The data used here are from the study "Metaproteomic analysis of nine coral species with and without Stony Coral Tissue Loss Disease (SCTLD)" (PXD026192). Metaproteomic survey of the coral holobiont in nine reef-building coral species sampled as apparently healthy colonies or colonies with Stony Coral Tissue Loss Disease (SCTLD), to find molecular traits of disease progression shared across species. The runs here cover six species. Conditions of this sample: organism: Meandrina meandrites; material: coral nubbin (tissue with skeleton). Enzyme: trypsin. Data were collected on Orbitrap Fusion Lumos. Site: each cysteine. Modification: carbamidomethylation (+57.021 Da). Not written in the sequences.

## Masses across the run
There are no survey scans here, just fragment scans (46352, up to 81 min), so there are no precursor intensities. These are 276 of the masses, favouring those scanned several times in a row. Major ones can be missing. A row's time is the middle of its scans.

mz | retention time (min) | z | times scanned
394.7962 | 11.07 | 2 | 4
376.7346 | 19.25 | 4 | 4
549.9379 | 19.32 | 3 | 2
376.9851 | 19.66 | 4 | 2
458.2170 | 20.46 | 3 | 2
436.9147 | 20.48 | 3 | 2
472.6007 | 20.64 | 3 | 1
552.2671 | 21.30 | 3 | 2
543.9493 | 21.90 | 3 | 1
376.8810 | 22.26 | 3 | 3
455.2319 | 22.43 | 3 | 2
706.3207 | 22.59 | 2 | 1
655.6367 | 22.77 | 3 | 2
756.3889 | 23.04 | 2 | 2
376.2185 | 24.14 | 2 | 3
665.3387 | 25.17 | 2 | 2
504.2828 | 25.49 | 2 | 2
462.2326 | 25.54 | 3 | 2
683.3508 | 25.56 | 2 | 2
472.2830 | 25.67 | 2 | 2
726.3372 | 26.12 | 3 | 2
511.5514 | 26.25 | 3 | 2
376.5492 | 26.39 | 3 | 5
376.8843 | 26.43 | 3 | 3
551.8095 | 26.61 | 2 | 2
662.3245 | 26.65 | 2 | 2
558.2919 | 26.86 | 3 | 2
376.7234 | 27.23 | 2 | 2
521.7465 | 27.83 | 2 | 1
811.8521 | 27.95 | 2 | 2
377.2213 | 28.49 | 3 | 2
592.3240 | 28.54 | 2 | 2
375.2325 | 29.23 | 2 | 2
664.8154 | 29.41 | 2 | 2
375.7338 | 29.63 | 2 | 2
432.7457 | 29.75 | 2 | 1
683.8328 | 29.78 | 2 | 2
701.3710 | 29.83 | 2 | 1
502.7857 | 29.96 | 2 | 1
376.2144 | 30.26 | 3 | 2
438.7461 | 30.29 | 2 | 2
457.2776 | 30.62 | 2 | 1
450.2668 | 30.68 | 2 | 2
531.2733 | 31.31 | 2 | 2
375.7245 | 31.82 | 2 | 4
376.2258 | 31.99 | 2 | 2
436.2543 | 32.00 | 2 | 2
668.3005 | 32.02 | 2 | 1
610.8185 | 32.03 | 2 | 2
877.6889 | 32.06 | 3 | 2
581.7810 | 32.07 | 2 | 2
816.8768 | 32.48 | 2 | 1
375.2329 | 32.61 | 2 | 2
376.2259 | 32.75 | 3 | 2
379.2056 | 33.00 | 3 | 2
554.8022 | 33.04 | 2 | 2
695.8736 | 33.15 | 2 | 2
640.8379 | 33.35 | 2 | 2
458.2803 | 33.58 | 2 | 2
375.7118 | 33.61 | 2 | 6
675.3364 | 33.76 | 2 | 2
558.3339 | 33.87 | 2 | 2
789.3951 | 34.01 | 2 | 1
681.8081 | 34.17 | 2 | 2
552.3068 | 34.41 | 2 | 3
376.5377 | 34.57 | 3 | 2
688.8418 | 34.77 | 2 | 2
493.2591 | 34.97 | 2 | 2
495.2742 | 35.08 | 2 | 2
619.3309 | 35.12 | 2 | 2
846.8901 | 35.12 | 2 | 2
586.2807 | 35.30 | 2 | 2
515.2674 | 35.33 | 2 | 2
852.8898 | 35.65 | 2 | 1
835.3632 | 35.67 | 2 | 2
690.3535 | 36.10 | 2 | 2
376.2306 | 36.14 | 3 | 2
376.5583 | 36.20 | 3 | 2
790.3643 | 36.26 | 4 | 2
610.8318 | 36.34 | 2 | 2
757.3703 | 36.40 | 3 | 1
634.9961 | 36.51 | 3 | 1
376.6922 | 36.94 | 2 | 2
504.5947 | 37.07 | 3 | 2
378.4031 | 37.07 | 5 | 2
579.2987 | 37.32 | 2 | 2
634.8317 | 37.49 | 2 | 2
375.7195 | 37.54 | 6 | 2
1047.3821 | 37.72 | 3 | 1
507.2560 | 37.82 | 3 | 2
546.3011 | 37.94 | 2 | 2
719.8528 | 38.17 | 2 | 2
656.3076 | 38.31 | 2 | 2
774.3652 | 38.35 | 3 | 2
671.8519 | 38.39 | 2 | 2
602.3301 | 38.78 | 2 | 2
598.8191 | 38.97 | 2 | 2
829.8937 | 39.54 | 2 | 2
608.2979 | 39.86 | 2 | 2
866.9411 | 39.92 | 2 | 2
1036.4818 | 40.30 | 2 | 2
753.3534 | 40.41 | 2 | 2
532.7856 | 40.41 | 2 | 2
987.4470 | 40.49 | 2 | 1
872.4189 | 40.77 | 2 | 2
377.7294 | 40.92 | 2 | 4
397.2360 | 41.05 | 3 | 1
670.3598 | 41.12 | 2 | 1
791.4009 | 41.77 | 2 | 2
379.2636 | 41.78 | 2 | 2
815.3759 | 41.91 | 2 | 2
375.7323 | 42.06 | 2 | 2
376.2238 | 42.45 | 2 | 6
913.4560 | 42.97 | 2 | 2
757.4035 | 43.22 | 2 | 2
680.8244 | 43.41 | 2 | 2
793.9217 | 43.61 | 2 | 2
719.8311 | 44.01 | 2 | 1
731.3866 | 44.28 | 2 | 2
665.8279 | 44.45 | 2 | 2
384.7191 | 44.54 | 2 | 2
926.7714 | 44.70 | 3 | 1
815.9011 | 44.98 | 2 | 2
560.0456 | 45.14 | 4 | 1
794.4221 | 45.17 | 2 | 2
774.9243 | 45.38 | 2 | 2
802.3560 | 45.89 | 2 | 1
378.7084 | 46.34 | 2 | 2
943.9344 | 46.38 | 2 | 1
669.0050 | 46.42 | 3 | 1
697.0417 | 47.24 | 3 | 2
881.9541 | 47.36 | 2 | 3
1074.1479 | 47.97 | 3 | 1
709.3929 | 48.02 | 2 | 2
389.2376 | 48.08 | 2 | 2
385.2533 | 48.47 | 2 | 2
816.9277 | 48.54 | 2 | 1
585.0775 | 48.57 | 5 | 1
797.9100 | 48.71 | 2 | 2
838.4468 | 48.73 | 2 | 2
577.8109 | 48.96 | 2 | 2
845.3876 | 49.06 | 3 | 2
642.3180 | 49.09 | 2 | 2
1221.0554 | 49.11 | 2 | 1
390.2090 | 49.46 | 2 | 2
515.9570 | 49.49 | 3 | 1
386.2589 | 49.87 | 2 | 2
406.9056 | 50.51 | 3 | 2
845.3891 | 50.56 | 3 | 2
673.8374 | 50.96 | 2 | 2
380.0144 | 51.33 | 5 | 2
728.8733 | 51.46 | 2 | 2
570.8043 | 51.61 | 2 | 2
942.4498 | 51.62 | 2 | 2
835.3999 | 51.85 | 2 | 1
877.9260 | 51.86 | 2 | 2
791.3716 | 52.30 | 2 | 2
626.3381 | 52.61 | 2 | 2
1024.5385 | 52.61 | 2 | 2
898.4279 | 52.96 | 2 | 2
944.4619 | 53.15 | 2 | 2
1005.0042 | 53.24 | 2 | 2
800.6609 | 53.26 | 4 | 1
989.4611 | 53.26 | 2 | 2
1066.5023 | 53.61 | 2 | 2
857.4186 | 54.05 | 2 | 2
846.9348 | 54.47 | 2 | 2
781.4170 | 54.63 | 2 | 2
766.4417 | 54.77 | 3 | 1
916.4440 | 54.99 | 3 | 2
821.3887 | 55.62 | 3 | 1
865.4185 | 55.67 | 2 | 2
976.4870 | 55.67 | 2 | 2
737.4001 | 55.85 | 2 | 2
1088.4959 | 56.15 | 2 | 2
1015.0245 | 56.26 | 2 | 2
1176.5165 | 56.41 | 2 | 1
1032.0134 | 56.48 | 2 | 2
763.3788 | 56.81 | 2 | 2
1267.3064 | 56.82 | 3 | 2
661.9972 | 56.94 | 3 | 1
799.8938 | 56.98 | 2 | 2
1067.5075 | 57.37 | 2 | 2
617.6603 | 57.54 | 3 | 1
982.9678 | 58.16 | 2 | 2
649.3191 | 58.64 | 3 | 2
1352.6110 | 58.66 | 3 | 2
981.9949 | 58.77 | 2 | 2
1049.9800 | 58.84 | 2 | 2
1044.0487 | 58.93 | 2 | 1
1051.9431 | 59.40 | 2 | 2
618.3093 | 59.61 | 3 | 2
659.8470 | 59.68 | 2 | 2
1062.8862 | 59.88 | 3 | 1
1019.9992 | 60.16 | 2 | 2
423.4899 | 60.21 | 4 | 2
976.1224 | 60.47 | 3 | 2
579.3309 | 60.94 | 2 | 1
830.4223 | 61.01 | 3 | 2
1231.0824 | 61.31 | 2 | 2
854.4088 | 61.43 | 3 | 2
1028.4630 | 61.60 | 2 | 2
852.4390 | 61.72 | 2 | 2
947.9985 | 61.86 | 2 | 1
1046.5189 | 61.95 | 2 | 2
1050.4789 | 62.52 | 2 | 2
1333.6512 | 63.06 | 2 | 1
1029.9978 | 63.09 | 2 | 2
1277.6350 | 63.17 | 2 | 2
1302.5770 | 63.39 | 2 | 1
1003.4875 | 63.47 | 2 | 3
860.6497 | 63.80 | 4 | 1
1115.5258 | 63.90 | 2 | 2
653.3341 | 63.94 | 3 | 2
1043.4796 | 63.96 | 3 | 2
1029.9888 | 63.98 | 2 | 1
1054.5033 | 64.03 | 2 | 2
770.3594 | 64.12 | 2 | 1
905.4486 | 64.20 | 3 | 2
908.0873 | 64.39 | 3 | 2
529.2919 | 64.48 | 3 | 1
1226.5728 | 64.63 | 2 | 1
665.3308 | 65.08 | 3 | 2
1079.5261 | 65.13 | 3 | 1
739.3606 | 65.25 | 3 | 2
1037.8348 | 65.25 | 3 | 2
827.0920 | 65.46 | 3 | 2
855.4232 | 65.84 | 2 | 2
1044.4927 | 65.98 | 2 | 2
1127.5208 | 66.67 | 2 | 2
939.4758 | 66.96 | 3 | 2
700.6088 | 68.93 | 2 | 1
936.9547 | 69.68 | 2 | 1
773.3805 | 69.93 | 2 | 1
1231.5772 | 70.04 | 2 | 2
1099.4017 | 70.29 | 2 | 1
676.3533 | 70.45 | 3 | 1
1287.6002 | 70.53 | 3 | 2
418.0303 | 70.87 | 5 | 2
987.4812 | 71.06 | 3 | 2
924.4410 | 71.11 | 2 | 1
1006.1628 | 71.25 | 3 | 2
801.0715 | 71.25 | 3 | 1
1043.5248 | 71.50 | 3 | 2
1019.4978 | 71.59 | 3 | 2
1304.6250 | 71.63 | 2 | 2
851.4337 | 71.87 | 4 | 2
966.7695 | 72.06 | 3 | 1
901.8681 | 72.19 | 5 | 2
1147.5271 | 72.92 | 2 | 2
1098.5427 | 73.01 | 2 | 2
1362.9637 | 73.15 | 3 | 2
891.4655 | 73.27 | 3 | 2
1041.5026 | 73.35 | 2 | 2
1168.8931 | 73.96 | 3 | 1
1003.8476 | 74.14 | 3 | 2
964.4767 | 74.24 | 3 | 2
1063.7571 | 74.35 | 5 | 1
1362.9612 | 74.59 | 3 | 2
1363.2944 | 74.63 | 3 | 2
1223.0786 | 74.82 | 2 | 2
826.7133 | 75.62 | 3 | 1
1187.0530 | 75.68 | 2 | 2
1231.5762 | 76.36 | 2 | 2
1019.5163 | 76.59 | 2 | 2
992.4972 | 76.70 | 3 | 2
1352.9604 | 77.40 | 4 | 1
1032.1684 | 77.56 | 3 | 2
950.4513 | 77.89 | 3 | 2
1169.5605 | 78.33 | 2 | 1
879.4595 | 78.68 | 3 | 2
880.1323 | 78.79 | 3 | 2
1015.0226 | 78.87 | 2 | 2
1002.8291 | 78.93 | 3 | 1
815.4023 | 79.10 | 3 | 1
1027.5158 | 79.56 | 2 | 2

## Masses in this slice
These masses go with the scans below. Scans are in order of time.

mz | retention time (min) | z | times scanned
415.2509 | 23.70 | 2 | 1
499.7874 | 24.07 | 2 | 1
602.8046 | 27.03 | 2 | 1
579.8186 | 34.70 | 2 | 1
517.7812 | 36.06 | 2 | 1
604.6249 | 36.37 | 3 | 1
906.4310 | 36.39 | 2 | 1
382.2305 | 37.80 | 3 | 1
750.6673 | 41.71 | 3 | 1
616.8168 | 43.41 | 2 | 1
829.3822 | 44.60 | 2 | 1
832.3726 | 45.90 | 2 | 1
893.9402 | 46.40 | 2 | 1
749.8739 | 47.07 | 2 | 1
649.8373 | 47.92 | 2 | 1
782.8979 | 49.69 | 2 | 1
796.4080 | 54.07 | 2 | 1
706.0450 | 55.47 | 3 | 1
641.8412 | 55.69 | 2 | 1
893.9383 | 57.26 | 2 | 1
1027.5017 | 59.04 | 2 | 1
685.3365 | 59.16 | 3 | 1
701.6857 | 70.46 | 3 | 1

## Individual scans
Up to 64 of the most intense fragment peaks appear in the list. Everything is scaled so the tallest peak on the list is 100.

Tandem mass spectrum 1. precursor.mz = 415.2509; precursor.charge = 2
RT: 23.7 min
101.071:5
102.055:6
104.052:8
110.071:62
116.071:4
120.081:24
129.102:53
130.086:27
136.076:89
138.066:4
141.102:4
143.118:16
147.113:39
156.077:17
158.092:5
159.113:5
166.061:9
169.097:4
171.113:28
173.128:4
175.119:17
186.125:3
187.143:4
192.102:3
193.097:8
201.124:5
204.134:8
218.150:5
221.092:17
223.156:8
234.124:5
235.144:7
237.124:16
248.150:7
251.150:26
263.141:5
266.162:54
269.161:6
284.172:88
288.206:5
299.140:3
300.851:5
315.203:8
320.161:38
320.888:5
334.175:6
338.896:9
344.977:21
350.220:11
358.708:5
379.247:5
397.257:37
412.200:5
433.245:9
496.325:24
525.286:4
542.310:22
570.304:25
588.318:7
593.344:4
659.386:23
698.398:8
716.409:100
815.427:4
Candidates: {"IGYVIHK": "almost certain, 99%"}
Ion assignments:
ion	m/z
y1	147.113
y2	284.172
y3	397.257
y4	496.325
y5	659.386
y6	716.409
y6^2	358.708
b2	171.113
b3	334.175
b4	433.245
y1-18	129.102
y1-17	130.086
y2-18	266.162
y3-18	379.247
a2	143.118
int. GY-28	193.097
int. GY	221.092
int. IH-28	223.156
int. YV-28	235.144
int. IH	251.150
int. YV	263.141
int. GYV	320.161
int. VIH	350.220
imm(H)	110.071
imm(Y)	136.076

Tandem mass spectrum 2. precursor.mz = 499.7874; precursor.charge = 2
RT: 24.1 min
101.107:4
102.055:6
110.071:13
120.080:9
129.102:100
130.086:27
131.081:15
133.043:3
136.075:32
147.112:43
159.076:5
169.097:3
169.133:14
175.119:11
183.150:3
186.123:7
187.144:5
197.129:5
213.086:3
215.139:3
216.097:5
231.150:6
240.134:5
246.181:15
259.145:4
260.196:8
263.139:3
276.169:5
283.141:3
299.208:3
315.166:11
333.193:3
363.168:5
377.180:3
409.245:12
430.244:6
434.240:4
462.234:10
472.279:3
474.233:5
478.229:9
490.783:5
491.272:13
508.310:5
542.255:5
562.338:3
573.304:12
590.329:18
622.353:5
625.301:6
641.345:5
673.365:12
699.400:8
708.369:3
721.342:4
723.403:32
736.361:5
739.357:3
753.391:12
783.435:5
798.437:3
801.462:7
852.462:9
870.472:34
Candidates: {"KFTNVYVK": "almost certain, 99%"}
Ion assignments:
ion	m/z
y1	147.112
y2	246.181
y3	409.245
y4	508.310
y5	622.353
y6	723.403
y7	870.472
b2	276.169
b5	590.329
b6	753.391
b7	852.462
y1-18	129.102
y1-17	130.086
b2-17	259.145
b4-17	474.233
b5-17	573.304
b6-17	736.361
a1	101.107
a5	562.338
precursor-18^2	490.783
precursor-17^2	491.272
int. TN	216.097
int. VY	263.139
int. TNV	315.166
int. FTN	363.168
int. NVY	377.180
int. FTNV	462.234
int. TNVY	478.229
imm(F)	120.080
imm(Y)	136.075

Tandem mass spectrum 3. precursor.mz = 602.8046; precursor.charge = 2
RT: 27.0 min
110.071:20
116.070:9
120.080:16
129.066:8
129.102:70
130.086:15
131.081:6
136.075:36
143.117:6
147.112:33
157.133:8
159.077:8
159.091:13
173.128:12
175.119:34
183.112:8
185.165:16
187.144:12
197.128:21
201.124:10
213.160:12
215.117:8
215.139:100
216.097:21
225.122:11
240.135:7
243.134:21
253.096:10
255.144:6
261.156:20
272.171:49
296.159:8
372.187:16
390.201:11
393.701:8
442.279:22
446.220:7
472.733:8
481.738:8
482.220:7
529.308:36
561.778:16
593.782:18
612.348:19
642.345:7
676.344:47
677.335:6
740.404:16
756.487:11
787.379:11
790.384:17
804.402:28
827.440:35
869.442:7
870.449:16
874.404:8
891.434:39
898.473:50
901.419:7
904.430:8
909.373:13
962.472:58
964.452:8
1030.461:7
Candidates: {"EIASQM[Oxidation]SGLPR": "almost certain, 99%"}
Ion assignments:
ion	m/z
y1	175.119
y2	272.171
y4	442.279
y5	529.308
y6	676.344
y7	804.402
y8	891.434
y8^2	446.220
y9	962.472
y9^2	481.738
b2	243.134
y2-17	255.144
y6-64	612.348
y7-64	740.404
y7-17	787.379
y7-18^2	393.701
y8-64	827.440
y8-17	874.404
y9-64	898.473
y9-18^2	472.733
b2-18	225.122
b3-18	296.159
a2	215.139
int. AS-28	131.081
int. AS	159.077
int. SQ	216.097

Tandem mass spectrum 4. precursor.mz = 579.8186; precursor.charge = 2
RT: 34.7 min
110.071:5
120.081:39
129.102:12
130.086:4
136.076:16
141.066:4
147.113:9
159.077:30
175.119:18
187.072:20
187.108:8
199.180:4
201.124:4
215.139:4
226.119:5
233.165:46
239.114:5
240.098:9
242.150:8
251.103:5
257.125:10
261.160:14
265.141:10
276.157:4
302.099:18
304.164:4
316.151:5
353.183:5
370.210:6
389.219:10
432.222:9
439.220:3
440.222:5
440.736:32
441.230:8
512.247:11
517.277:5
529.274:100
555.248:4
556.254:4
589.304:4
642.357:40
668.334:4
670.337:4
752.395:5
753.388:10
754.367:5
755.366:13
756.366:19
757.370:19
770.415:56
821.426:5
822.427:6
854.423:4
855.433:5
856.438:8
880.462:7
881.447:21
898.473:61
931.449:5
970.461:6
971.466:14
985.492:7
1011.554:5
Candidates: {"FLQQLPQER": "almost certain, 99%"}
Ion assignments:
ion	m/z
y1	175.119
y2	304.164
y3	432.222
y4	529.274
y4^2	265.141
y5	642.357
y6	770.415
y7	898.473
y8	1011.554
b2	261.160
b3	389.219
b4	517.277
y4-17	512.247
y6-17	753.388
y7-18	880.462
y7-17	881.447
y7-18^2	440.736
y7-17^2	441.230
a2	233.165
int. PQ	226.119
int. LQ	242.150
int. QQ	257.125
int. LQQ	370.210
imm(F)	120.081

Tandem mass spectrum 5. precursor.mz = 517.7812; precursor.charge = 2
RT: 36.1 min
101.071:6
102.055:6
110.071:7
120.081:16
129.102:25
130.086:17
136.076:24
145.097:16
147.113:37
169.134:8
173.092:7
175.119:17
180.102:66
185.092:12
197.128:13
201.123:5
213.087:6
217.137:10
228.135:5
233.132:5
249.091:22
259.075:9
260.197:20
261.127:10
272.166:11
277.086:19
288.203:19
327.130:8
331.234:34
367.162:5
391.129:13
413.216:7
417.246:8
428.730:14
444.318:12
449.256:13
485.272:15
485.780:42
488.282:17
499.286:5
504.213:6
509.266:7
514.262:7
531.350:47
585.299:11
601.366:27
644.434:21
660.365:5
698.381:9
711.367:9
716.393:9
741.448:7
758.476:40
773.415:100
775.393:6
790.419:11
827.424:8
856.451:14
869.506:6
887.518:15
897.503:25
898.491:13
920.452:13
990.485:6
Candidates: {"M[Oxidation]ENISIALK": "almost certain, 99%"}
Ion assignments:
ion	m/z
y1	147.113
y2	260.197
y3	331.234
y4	444.318
y5	531.350
y6	644.434
y7	758.476
y8	887.518
b2	277.086
b3	391.129
b4	504.213
y1-18	129.102
y1-17	130.086
y7-17	741.448
y8-18	869.506
b2-64	213.087
b2-18	259.075
b3-64	327.130
b7-64	711.367
a2	249.091
precursor-64^2	485.780
precursor-17^2	509.266
imm(E)	102.055

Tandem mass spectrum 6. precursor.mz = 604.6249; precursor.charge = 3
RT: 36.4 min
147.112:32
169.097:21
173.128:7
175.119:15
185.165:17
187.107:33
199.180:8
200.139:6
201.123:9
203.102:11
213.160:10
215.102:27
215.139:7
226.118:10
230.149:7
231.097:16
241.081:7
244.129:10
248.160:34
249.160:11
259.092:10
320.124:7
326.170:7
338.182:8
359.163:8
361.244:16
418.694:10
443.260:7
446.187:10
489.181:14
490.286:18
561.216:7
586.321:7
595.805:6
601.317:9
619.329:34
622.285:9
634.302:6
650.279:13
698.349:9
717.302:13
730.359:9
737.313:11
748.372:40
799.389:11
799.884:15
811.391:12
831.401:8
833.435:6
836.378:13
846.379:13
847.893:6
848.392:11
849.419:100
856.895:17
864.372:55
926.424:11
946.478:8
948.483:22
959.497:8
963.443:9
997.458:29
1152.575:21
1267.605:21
Candidates: {"VDSDKDGFVTEEELTK": "almost certain, 99%"}
Ion assignments:
ion	m/z
y1	147.112
y2	248.160
y3	361.244
y4	490.286
y5	619.329
y6	748.372
y7	849.419
y8	948.483
y10	1152.575
y11	1267.605
y11^2	634.302
y12^2	698.349
y14^2	799.389
y15^2	856.895
b2	215.102
b7	717.302
b8	864.372
b9	963.443
y2-18	230.149
y5-18	601.317
y6-18	730.359
y7-18	831.401
y15-18^2	847.893
a2	187.107
a8	836.378
int. VT-28	173.128
int. VT	201.123
int. TE-28	203.102
int. LT	215.139
int. TE	231.097
int. EE-18	241.081
int. DK	244.129
int. EE	259.092
int. DGF	320.124
int. DSDK	446.187
int. TEEE	489.181
y14^2 M+1	799.884
y15-18^2 M+1	848.392

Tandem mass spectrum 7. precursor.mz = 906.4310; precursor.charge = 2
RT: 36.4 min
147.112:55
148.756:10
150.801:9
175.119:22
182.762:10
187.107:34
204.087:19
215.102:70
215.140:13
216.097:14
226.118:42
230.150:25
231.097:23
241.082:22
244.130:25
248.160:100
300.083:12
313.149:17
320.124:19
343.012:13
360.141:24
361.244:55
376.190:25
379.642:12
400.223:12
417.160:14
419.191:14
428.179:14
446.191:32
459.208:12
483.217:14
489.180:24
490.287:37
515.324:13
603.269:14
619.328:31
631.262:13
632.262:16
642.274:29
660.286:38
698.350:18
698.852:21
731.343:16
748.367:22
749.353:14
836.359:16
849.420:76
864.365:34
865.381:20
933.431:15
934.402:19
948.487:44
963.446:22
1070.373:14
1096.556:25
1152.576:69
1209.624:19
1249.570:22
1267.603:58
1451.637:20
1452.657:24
Same neutral mass as scan 6, at another charge and at about the same time. The peaks in common include that scan's y4, y5, y6, y7, y8, y10, y11 and y12^2.
Candidates: {"VDSDKDGFVTEEELTK": "almost certain, 99%"}
Ion assignments:
ion	m/z
y1	147.112
y2	248.160
y3	361.244
y4	490.287
y5	619.328
y6	748.367
y7	849.420
y8	948.487
y10	1152.576
y11	1267.603
y12^2	698.350
b2	215.102
b4	417.160
b6	660.286
b8	864.365
b9	963.446
y2-18	230.150
y6-17	731.343
b6-18	642.274
a2	187.107
int. LT	215.140
int. TE	231.097
int. DK	244.130
int. DGF	320.124
int. TEE	360.141
int. DGFV	419.191
int. DSDK	446.191
int. VTEE	459.208
int. TEEE	489.180
y12^2 M+1	698.852

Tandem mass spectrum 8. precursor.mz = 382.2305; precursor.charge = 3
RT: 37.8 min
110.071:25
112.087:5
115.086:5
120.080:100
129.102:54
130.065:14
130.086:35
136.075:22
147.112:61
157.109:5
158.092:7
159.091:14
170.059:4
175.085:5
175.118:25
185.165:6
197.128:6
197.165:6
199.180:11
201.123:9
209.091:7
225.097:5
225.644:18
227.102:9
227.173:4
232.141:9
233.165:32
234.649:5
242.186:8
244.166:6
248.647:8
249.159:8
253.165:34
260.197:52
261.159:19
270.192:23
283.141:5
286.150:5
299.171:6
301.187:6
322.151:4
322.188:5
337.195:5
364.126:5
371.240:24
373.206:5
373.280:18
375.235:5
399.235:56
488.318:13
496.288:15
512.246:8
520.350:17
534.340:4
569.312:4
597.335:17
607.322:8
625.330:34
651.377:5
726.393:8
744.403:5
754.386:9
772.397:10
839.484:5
Candidates: {"LRQ[Deamidated]PEFILK": "almost certain, 99%"}
Ion assignments:
ion	m/z
y1	147.112
y2	260.197
y3	373.280
y4	520.350
b2	270.192
b3	399.235
b4	496.288
b4^2	248.647
b5	625.330
b6	772.397
y1-18	129.102
y1-17	130.086
y2-18	242.186
b2-17	253.165
b5-18	607.322
b6-18	754.386
a3	371.240
a5	597.335
a6	744.403
int. IL-28	199.180
int. Q[Deamidated]P	227.102
int. IL	227.173
int. FI-28	233.165
int. FI	261.159
int. RQ[Deamidated]	286.150
int. RQ[Deamidated]PE	512.246
imm(R-17)	112.087
imm(F)	120.080

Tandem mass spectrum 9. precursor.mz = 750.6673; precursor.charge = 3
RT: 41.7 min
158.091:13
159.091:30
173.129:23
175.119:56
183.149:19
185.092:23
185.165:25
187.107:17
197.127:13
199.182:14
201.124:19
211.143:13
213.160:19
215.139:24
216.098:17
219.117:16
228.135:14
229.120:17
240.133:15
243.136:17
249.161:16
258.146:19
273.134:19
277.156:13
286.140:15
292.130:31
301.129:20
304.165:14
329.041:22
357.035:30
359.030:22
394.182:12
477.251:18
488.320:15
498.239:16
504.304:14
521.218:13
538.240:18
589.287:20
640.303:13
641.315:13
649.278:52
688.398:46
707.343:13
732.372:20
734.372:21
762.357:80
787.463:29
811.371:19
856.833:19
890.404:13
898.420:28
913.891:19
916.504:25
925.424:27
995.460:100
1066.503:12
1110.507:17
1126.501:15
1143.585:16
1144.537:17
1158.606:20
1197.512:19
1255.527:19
Candidates: {"HYGYQLYQSDPSGNYSGWK": "almost certain, 99%"}
Ion assignments:
ion	m/z
y4	477.251
y5	640.303
y7	811.371
y8	898.420
y9	995.460
y9^2	498.239
y10	1110.507
y11	1197.512
b2	301.129
b4	521.218
b5	649.278
b6	762.357
b7	925.424
b10	1255.527
a2	273.134
imm(W)	159.091

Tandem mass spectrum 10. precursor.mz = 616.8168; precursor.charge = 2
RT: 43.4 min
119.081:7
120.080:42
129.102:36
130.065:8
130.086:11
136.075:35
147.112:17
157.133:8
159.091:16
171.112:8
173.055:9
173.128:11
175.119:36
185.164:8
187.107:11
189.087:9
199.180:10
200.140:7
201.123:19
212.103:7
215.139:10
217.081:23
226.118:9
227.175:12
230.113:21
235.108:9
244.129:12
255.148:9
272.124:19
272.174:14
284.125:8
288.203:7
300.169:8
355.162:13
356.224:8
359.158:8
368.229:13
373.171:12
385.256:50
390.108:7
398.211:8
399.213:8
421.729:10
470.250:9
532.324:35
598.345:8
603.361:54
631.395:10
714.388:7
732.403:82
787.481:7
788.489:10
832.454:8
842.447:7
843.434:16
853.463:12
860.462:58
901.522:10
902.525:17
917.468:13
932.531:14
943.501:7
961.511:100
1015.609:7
Candidates: {"DGVTQEAFPLR": "almost certain, 99%"}
Ion assignments:
ion	m/z
y1	175.119
y2	288.203
y3	385.256
y4	532.324
y5	603.361
y6	732.403
y7	860.462
y8	961.511
b2	173.055
b3	272.124
b4	373.171
y3-17	368.229
y6-18	714.388
y7-18	842.447
y7-17	843.434
y7-18^2	421.729
y8-18	943.501
b4-18	355.162
a3	244.129
int. VT-28	173.128
int. VT	201.123
int. TQ-18	212.103
int. TQ	230.113
int. TQE	359.158
imm(F)	120.080

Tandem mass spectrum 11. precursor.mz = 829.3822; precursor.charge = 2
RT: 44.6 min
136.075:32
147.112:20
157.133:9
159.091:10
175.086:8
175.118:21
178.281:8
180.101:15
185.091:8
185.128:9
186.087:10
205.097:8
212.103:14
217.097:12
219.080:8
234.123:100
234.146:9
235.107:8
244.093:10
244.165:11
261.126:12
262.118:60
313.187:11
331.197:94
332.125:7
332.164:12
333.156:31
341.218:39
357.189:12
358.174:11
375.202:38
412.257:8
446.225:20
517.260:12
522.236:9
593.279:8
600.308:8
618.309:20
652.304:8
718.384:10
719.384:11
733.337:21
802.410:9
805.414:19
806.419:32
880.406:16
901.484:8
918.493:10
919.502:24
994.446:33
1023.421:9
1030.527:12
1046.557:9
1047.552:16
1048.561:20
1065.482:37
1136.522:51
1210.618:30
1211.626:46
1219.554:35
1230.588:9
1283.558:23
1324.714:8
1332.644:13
Candidates: {"NFIM[Oxidation]AANFDTADPSK": "almost certain, 99%"}
Ion assignments:
ion	m/z
y1	147.112
y2	234.146
y3	331.197
y4	446.225
y5	517.260
y6	618.309
y7	733.337
y8	880.406
y9	994.446
y10	1065.482
y11	1136.522
y12	1283.558
b2	262.118
b3	375.202
b4	522.236
b5	593.279
y3-18	313.187
y12-64	1219.554
y13-64	1332.644
b3-18	357.189
b3-17	358.174
b9-17	1023.421
a2	234.123
int. PS	185.091
int. AN	186.087
int. M[Oxidation]A	219.080
int. IM[Oxidation]	261.126
int. IM[Oxidation]A	332.164
int. ANF	333.156

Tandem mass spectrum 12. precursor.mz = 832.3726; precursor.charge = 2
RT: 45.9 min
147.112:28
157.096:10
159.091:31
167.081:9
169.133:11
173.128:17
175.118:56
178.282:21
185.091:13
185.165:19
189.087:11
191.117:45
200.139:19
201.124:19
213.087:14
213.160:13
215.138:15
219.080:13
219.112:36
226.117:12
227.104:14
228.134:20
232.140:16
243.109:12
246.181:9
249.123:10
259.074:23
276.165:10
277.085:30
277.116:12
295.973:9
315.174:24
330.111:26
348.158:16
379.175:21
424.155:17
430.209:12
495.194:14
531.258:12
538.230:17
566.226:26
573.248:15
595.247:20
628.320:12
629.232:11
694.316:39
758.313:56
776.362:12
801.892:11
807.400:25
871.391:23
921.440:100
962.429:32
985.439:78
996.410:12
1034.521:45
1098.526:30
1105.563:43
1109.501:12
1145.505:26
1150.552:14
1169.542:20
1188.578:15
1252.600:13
Candidates: {"AFEM[Oxidation]AINIYTDM[Oxidation]GR": "highly likely, 90%"}
Ion assignments:
ion	m/z
y1	175.118
y2	232.140
y3	379.175
y5	595.247
y6	758.313
y7	871.391
y8	985.439
y9	1098.526
b2	219.112
b3	348.158
b4	495.194
b5	566.226
y3-64	315.174
y6-64	694.316
y7-64	807.400
y8-64	921.440
y9-64	1034.521
y10-64	1105.563
y11-64	1252.600
a2	191.117
a5	538.230
int. FEM[Oxidation]	424.155

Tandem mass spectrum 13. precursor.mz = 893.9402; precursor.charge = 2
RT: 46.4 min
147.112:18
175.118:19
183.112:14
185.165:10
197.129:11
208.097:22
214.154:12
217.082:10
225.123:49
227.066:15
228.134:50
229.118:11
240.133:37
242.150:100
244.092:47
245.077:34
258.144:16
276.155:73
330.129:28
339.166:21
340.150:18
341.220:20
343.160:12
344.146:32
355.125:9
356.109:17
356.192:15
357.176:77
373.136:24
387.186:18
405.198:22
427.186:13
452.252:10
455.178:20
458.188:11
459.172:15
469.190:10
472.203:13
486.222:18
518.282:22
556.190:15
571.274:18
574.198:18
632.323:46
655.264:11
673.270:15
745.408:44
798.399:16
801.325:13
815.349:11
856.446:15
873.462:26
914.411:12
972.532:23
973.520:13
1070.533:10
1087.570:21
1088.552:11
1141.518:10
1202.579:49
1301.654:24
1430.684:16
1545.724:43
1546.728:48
Candidates: {"LQDEVDDVQLNLEKE": "almost certain, 99%"}
Ion assignments:
ion	m/z
y2	276.155
y3	405.198
y4	518.282
y5	632.323
y6	745.408
y7	873.462
y8	972.532
y9	1087.570
y10	1202.579
y11	1301.654
y12	1430.684
y13	1545.724
b2	242.150
b3	357.176
b4	486.222
b7	815.349
b8	914.411
y2-18	258.144
y3-18	387.186
y7-17	856.446
y9-17	1070.533
b2-17	225.123
b3-18	339.166
b3-17	340.150
b4-17	469.190
a2	214.154
int. DE-28	217.082
int. DE-18	227.066
int. VQ	228.134
int. EV	229.118
int. QD	244.092
int. DE	245.077
int. VDD	330.129
int. VQL	341.220
int. DVQ	343.160
int. DEV	344.146
int. QDE-18	355.125
int. QLN	356.192
int. QDE	373.136
int. DDVQ	458.188
int. DEVD	459.172
int. QDEV	472.203
y13 M+1	1546.728

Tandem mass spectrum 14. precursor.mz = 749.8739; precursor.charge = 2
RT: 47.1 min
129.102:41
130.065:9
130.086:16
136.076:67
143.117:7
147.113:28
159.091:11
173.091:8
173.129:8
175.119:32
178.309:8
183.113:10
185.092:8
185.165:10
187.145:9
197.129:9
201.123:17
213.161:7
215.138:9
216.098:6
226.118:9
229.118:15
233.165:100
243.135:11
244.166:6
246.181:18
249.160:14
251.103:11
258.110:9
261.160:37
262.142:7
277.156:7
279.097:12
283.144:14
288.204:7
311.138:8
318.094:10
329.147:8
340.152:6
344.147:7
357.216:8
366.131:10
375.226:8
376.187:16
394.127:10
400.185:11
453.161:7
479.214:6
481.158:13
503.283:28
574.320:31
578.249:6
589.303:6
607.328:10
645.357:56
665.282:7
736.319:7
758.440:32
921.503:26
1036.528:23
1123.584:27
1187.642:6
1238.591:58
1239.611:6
Candidates: none found

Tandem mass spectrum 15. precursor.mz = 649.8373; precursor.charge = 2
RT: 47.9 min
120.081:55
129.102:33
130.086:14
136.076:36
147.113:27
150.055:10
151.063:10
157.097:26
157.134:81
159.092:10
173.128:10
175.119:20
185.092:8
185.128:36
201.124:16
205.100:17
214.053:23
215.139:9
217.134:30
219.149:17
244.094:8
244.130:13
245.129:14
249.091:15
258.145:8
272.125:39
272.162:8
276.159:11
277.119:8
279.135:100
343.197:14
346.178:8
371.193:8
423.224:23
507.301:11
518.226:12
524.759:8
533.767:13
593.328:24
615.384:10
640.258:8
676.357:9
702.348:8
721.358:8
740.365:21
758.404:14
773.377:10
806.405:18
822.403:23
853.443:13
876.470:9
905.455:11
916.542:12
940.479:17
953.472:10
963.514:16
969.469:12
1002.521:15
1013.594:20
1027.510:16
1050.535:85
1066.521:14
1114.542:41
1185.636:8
Candidates: {"ALSSSLM[Oxidation]GIFEK": "almost certain, 99%"}
Ion assignments:
ion	m/z
y1	147.113
y2	276.159
y3	423.224
y5	593.328
y6	740.365
y7	853.443
y8	940.479
y9	1027.510
y10	1114.542
b2	185.128
b3	272.162
y1-18	129.102
y1-17	130.086
y2-18	258.145
y9-64	963.514
a2	157.134
imm(F)	120.081

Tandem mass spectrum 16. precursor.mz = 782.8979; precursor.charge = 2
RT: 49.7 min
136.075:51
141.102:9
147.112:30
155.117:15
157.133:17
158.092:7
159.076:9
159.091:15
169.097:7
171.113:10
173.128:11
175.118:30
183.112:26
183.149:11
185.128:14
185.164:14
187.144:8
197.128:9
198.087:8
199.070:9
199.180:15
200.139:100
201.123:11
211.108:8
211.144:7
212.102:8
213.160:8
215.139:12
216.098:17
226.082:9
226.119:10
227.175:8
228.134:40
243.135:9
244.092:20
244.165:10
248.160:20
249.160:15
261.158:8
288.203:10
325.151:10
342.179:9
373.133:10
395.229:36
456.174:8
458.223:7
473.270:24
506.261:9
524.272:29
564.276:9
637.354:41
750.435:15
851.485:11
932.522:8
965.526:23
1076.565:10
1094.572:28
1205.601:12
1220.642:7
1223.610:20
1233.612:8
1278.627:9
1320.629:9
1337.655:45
Candidates: {"NLNEENTILEFTK": "almost certain, 99%"}
Ion assignments:
ion	m/z
y1	147.112
y2	248.160
y3	395.229
y4	524.272
y5	637.354
y6	750.435
y7	851.485
y8	965.526
y9	1094.572
y10	1223.610
y11	1337.655
b2	228.134
b3	342.179
y4-18	506.261
y9-18	1076.565
y10-18	1205.601
y11-17	1320.629
b2-17	211.108
b3-17	325.151
a2	200.139
int. TI-28	187.144
int. TI-18	197.128
int. NT-18	198.087
int. IL-28	199.180
int. TI	215.139
int. NT	216.098
int. NE-18	226.082
int. IL	227.175
int. LE	243.135
int. NE	244.092
int. NEE	373.133
int. ENTI	458.223

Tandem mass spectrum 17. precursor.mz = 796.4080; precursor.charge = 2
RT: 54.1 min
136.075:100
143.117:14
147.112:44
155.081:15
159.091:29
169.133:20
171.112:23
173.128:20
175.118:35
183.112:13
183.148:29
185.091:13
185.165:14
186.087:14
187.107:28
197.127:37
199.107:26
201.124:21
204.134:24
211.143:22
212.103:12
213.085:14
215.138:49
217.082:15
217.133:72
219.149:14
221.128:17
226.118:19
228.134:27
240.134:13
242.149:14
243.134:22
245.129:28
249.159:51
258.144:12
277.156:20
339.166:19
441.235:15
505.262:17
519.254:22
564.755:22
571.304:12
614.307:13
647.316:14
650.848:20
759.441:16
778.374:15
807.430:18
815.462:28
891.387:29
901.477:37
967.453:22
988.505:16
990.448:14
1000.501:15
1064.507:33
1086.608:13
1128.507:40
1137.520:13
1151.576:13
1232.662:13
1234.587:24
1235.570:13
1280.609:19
Candidates: {"TPLEYSPWLSDVGK": "highly likely, 85%"}
Ion assignments:
ion	m/z
y1	147.112
y2	204.134
y5	505.262
y8	901.477
y9	988.505
y10	1151.576
y11	1280.609
b2	199.107
b4	441.235
y2-17	187.107
a2	171.112
imm(Y)	136.075
imm(W)	159.091

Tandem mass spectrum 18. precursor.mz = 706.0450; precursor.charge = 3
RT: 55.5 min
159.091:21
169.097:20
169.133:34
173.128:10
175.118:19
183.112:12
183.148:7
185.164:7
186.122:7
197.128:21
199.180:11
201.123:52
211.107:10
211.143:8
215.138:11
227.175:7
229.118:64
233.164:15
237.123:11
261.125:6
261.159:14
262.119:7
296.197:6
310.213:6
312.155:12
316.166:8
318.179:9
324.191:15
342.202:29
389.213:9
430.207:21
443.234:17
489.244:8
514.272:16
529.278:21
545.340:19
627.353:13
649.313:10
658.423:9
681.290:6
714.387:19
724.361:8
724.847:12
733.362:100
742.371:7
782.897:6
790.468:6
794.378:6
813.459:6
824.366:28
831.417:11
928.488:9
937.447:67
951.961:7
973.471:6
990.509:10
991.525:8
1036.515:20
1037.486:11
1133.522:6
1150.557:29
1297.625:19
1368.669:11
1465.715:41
Candidates: {"EVILPVPAFNVIN[Ammonia-loss]GGSHAGNK": "more likely than not, 70%"}
Ion assignments:
ion	m/z
y2	261.159
y3	318.179
y4	389.213
y9	824.366
y10	937.447
y11	1036.515
y12	1150.557
y13	1297.625
y13^2	649.313
y14	1368.669
y15	1465.715
y15^2	733.362
y16^2	782.897
y17^2	831.417
b2	229.118
b3	342.202
b19^2	928.488
y12-17	1133.522
y15-18^2	724.361
y15-17^2	724.847
b2-18	211.107
b3-18	324.191
a2	201.123
int. PA	169.097
int. PV-28	169.133
int. LP-28	183.148
int. PV	197.128
int. IL-28	199.180
int. LP	211.143
int. IL	227.175
int. FN	262.119
int. LPV	310.213
int. PAF	316.166
int. PAFN	430.207
int. PAFNV	529.278

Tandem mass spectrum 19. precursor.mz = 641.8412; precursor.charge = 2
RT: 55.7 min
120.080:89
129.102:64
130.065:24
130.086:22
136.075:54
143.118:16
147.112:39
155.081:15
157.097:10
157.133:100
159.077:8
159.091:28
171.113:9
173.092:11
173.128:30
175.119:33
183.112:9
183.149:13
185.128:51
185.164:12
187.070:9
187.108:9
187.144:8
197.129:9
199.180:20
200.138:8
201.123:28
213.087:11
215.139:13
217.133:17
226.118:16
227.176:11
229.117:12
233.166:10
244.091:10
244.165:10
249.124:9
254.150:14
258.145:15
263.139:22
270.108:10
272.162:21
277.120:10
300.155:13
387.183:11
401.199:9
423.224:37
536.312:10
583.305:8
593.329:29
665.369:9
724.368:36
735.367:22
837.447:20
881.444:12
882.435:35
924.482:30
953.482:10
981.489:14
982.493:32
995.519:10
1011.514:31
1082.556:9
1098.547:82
Compared with scan 15, this peptide measures about 15.99 Da lighter. Shared peaks include that scan's b2, b3, y1, y3 and y5. Moved by the same mass: scan 15's y6 to 724.368, y7 to 837.447, y8 to 924.482, y9 to 1011.514, y10 to 1098.547.
Candidates: {"ALSSSLMGIFEK": "almost certain, 99%"}
Ion assignments:
ion	m/z
y1	147.112
y3	423.224
y4	536.312
y5	593.329
y6	724.368
y7	837.447
y8	924.482
y9	1011.514
y10	1098.547
b2	185.128
b3	272.162
y1-18	129.102
y1-17	130.086
y2-18	258.145
b3-18	254.150
a2	157.133
a3	244.165
int. GI-28	143.118
int. GI	171.113
int. LS-28	173.128
int. LS-18	183.112
int. LS	201.123
imm(F)	120.080

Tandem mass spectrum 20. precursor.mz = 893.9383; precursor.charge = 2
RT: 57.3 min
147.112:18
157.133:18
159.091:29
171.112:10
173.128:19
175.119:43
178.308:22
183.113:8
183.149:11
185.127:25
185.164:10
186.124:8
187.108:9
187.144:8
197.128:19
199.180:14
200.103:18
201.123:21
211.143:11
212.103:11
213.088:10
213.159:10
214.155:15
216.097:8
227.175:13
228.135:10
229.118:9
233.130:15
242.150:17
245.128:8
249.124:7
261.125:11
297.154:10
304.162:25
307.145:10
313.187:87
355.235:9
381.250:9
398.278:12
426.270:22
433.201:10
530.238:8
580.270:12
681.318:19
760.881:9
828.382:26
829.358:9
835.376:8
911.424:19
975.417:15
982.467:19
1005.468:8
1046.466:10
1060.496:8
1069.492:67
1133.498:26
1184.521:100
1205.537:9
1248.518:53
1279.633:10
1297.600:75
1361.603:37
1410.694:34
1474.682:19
Candidates: {"LAQLLDSAM[Oxidation]FTFEER": "almost certain, 99%"}
Ion assignments:
ion	m/z
y1	175.119
y2	304.162
y3	433.201
y4	580.270
y5	681.318
y6	828.382
y7	975.417
y8	1046.466
y9	1133.498
y10	1248.518
y11	1361.603
y12	1474.682
b2	185.127
b3	313.187
b4	426.270
y7-64	911.424
y9-64	1069.492
y10-64	1184.521
y11-64	1297.600
y12-64	1410.694
a2	157.133
a4	398.278
int. QLL	355.235

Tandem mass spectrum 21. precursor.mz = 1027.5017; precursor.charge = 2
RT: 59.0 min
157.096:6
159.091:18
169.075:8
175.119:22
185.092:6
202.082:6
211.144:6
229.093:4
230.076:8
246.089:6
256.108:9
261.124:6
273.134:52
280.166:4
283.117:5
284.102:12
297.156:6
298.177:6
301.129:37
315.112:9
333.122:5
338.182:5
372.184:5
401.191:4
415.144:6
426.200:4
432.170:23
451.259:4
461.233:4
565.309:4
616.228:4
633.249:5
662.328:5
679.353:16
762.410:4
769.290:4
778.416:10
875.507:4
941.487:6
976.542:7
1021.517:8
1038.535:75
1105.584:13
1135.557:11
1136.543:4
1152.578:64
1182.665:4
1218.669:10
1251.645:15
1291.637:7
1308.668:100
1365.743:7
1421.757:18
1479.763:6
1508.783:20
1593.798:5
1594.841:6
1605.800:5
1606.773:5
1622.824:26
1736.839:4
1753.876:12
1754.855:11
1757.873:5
Candidates: {"NWMNSIGVNPYVNNLYR": "almost certain, 99%"}
Ion assignments:
ion	m/z
y1	175.119
y2	338.182
y4	565.309
y5	679.353
y6	778.416
y7	941.487
y8	1038.535
y9	1152.578
y10	1251.645
y11	1308.668
y12	1421.757
y13	1508.783
y14	1622.824
y15	1753.876
b2	301.129
b3	432.170
b5	633.249
y5-17	662.328
y8-17	1021.517
y9-17	1135.557
y11-17	1291.637
y14-17	1605.800
y15-17	1736.839
b2-18	283.117
b2-17	284.102
b3-17	415.144
a2	273.134
int. GV	157.096
int. NS	202.082
int. NN	229.093
int. MN	246.089
int. PY	261.124
int. MNS-18	315.112
int. MNS	333.122
int. NSIG	372.184
imm(W)	159.091

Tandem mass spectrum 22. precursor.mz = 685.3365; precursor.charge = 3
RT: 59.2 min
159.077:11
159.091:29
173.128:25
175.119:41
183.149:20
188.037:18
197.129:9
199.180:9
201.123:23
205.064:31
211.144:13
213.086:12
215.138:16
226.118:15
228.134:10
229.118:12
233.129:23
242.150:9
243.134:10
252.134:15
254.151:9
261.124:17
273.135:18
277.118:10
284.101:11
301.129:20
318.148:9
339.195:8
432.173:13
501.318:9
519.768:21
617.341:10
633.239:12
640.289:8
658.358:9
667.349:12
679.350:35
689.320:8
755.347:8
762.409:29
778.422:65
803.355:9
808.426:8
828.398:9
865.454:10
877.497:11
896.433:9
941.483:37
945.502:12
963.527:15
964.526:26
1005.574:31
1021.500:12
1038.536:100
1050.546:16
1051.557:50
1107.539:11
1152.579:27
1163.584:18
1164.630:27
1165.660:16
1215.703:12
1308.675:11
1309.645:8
The same neutral mass as scan 21, at another charge and at about the same time. Shared peaks include that scan's b5, y1, y5, y6, y7, y8, y9 and y11.
Candidates: {"NWMNSIGVNPYVNNLYR": "almost certain, 99%"}
Ion assignments:
ion	m/z
y1	175.119
y5	679.350
y6	778.422
y7	941.483
y8	1038.536
y8^2	519.768
y9	1152.579
y11	1308.675
b2	301.129
b3	432.173
b5	633.239
b7	803.355
y8-17	1021.500
b2-17	284.101
a2	273.135
imm(W)	159.091

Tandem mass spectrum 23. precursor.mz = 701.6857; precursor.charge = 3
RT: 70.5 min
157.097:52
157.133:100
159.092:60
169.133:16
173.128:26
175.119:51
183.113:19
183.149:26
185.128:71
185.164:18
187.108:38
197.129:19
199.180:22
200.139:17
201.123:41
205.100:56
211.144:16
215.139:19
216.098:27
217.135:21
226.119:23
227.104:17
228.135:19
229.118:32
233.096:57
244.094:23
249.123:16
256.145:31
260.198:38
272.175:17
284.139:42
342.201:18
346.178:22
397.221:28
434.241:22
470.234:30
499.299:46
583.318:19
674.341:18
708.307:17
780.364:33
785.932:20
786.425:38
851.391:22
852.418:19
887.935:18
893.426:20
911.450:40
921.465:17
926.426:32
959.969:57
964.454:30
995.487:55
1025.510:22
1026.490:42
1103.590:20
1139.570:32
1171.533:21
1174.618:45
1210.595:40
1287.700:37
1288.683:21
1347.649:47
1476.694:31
Candidates: {"IAGSANLEHAIDYMLDELK": "almost certain, 99%"}
Ion assignments:
ion	m/z
y2	260.198
y7	911.450
y8	1026.490
y9	1139.570
y10	1210.595
y11	1347.649
y11^2	674.341
y12	1476.694
y14^2	852.418
y15^2	887.935
y17^2	959.969
y18^2	995.487
b2	185.128
a2	157.133
int. AGS	216.098

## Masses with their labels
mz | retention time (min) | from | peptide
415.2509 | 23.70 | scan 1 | IGYVIHK
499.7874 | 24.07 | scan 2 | KFTNVYVK
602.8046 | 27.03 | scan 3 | EIASQM[Oxidation]SGLPR
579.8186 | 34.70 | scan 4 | FLQQLPQER
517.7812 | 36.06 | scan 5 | M[Oxidation]ENISIALK
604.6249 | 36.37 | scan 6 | VDSDKDGFVTEEELTK
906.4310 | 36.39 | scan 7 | VDSDKDGFVTEEELTK
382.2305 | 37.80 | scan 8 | LRQ[Deamidated]PEFILK
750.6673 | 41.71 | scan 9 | HYGYQLYQSDPSGNYSGWK
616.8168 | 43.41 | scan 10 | DGVTQEAFPLR
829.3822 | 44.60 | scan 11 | NFIM[Oxidation]AANFDTADPSK
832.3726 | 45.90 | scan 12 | AFEM[Oxidation]AINIYTDM[Oxidation]GR
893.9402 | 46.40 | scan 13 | LQDEVDDVQLNLEKE
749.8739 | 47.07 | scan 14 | unknown
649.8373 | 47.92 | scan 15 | ALSSSLM[Oxidation]GIFEK
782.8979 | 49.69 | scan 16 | NLNEENTILEFTK
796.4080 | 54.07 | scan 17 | TPLEYSPWLSDVGK
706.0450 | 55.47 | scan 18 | EVILPVPAFNVIN[Ammonia-loss]GGSHAGNK (uncertain)
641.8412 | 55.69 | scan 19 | ALSSSLMGIFEK
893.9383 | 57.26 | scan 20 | LAQLLDSAM[Oxidation]FTFEER
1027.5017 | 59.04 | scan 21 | NWMNSIGVNPYVNNLYR
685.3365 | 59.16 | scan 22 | NWMNSIGVNPYVNNLYR
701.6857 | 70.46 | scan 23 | IAGSANLEHAIDYMLDELK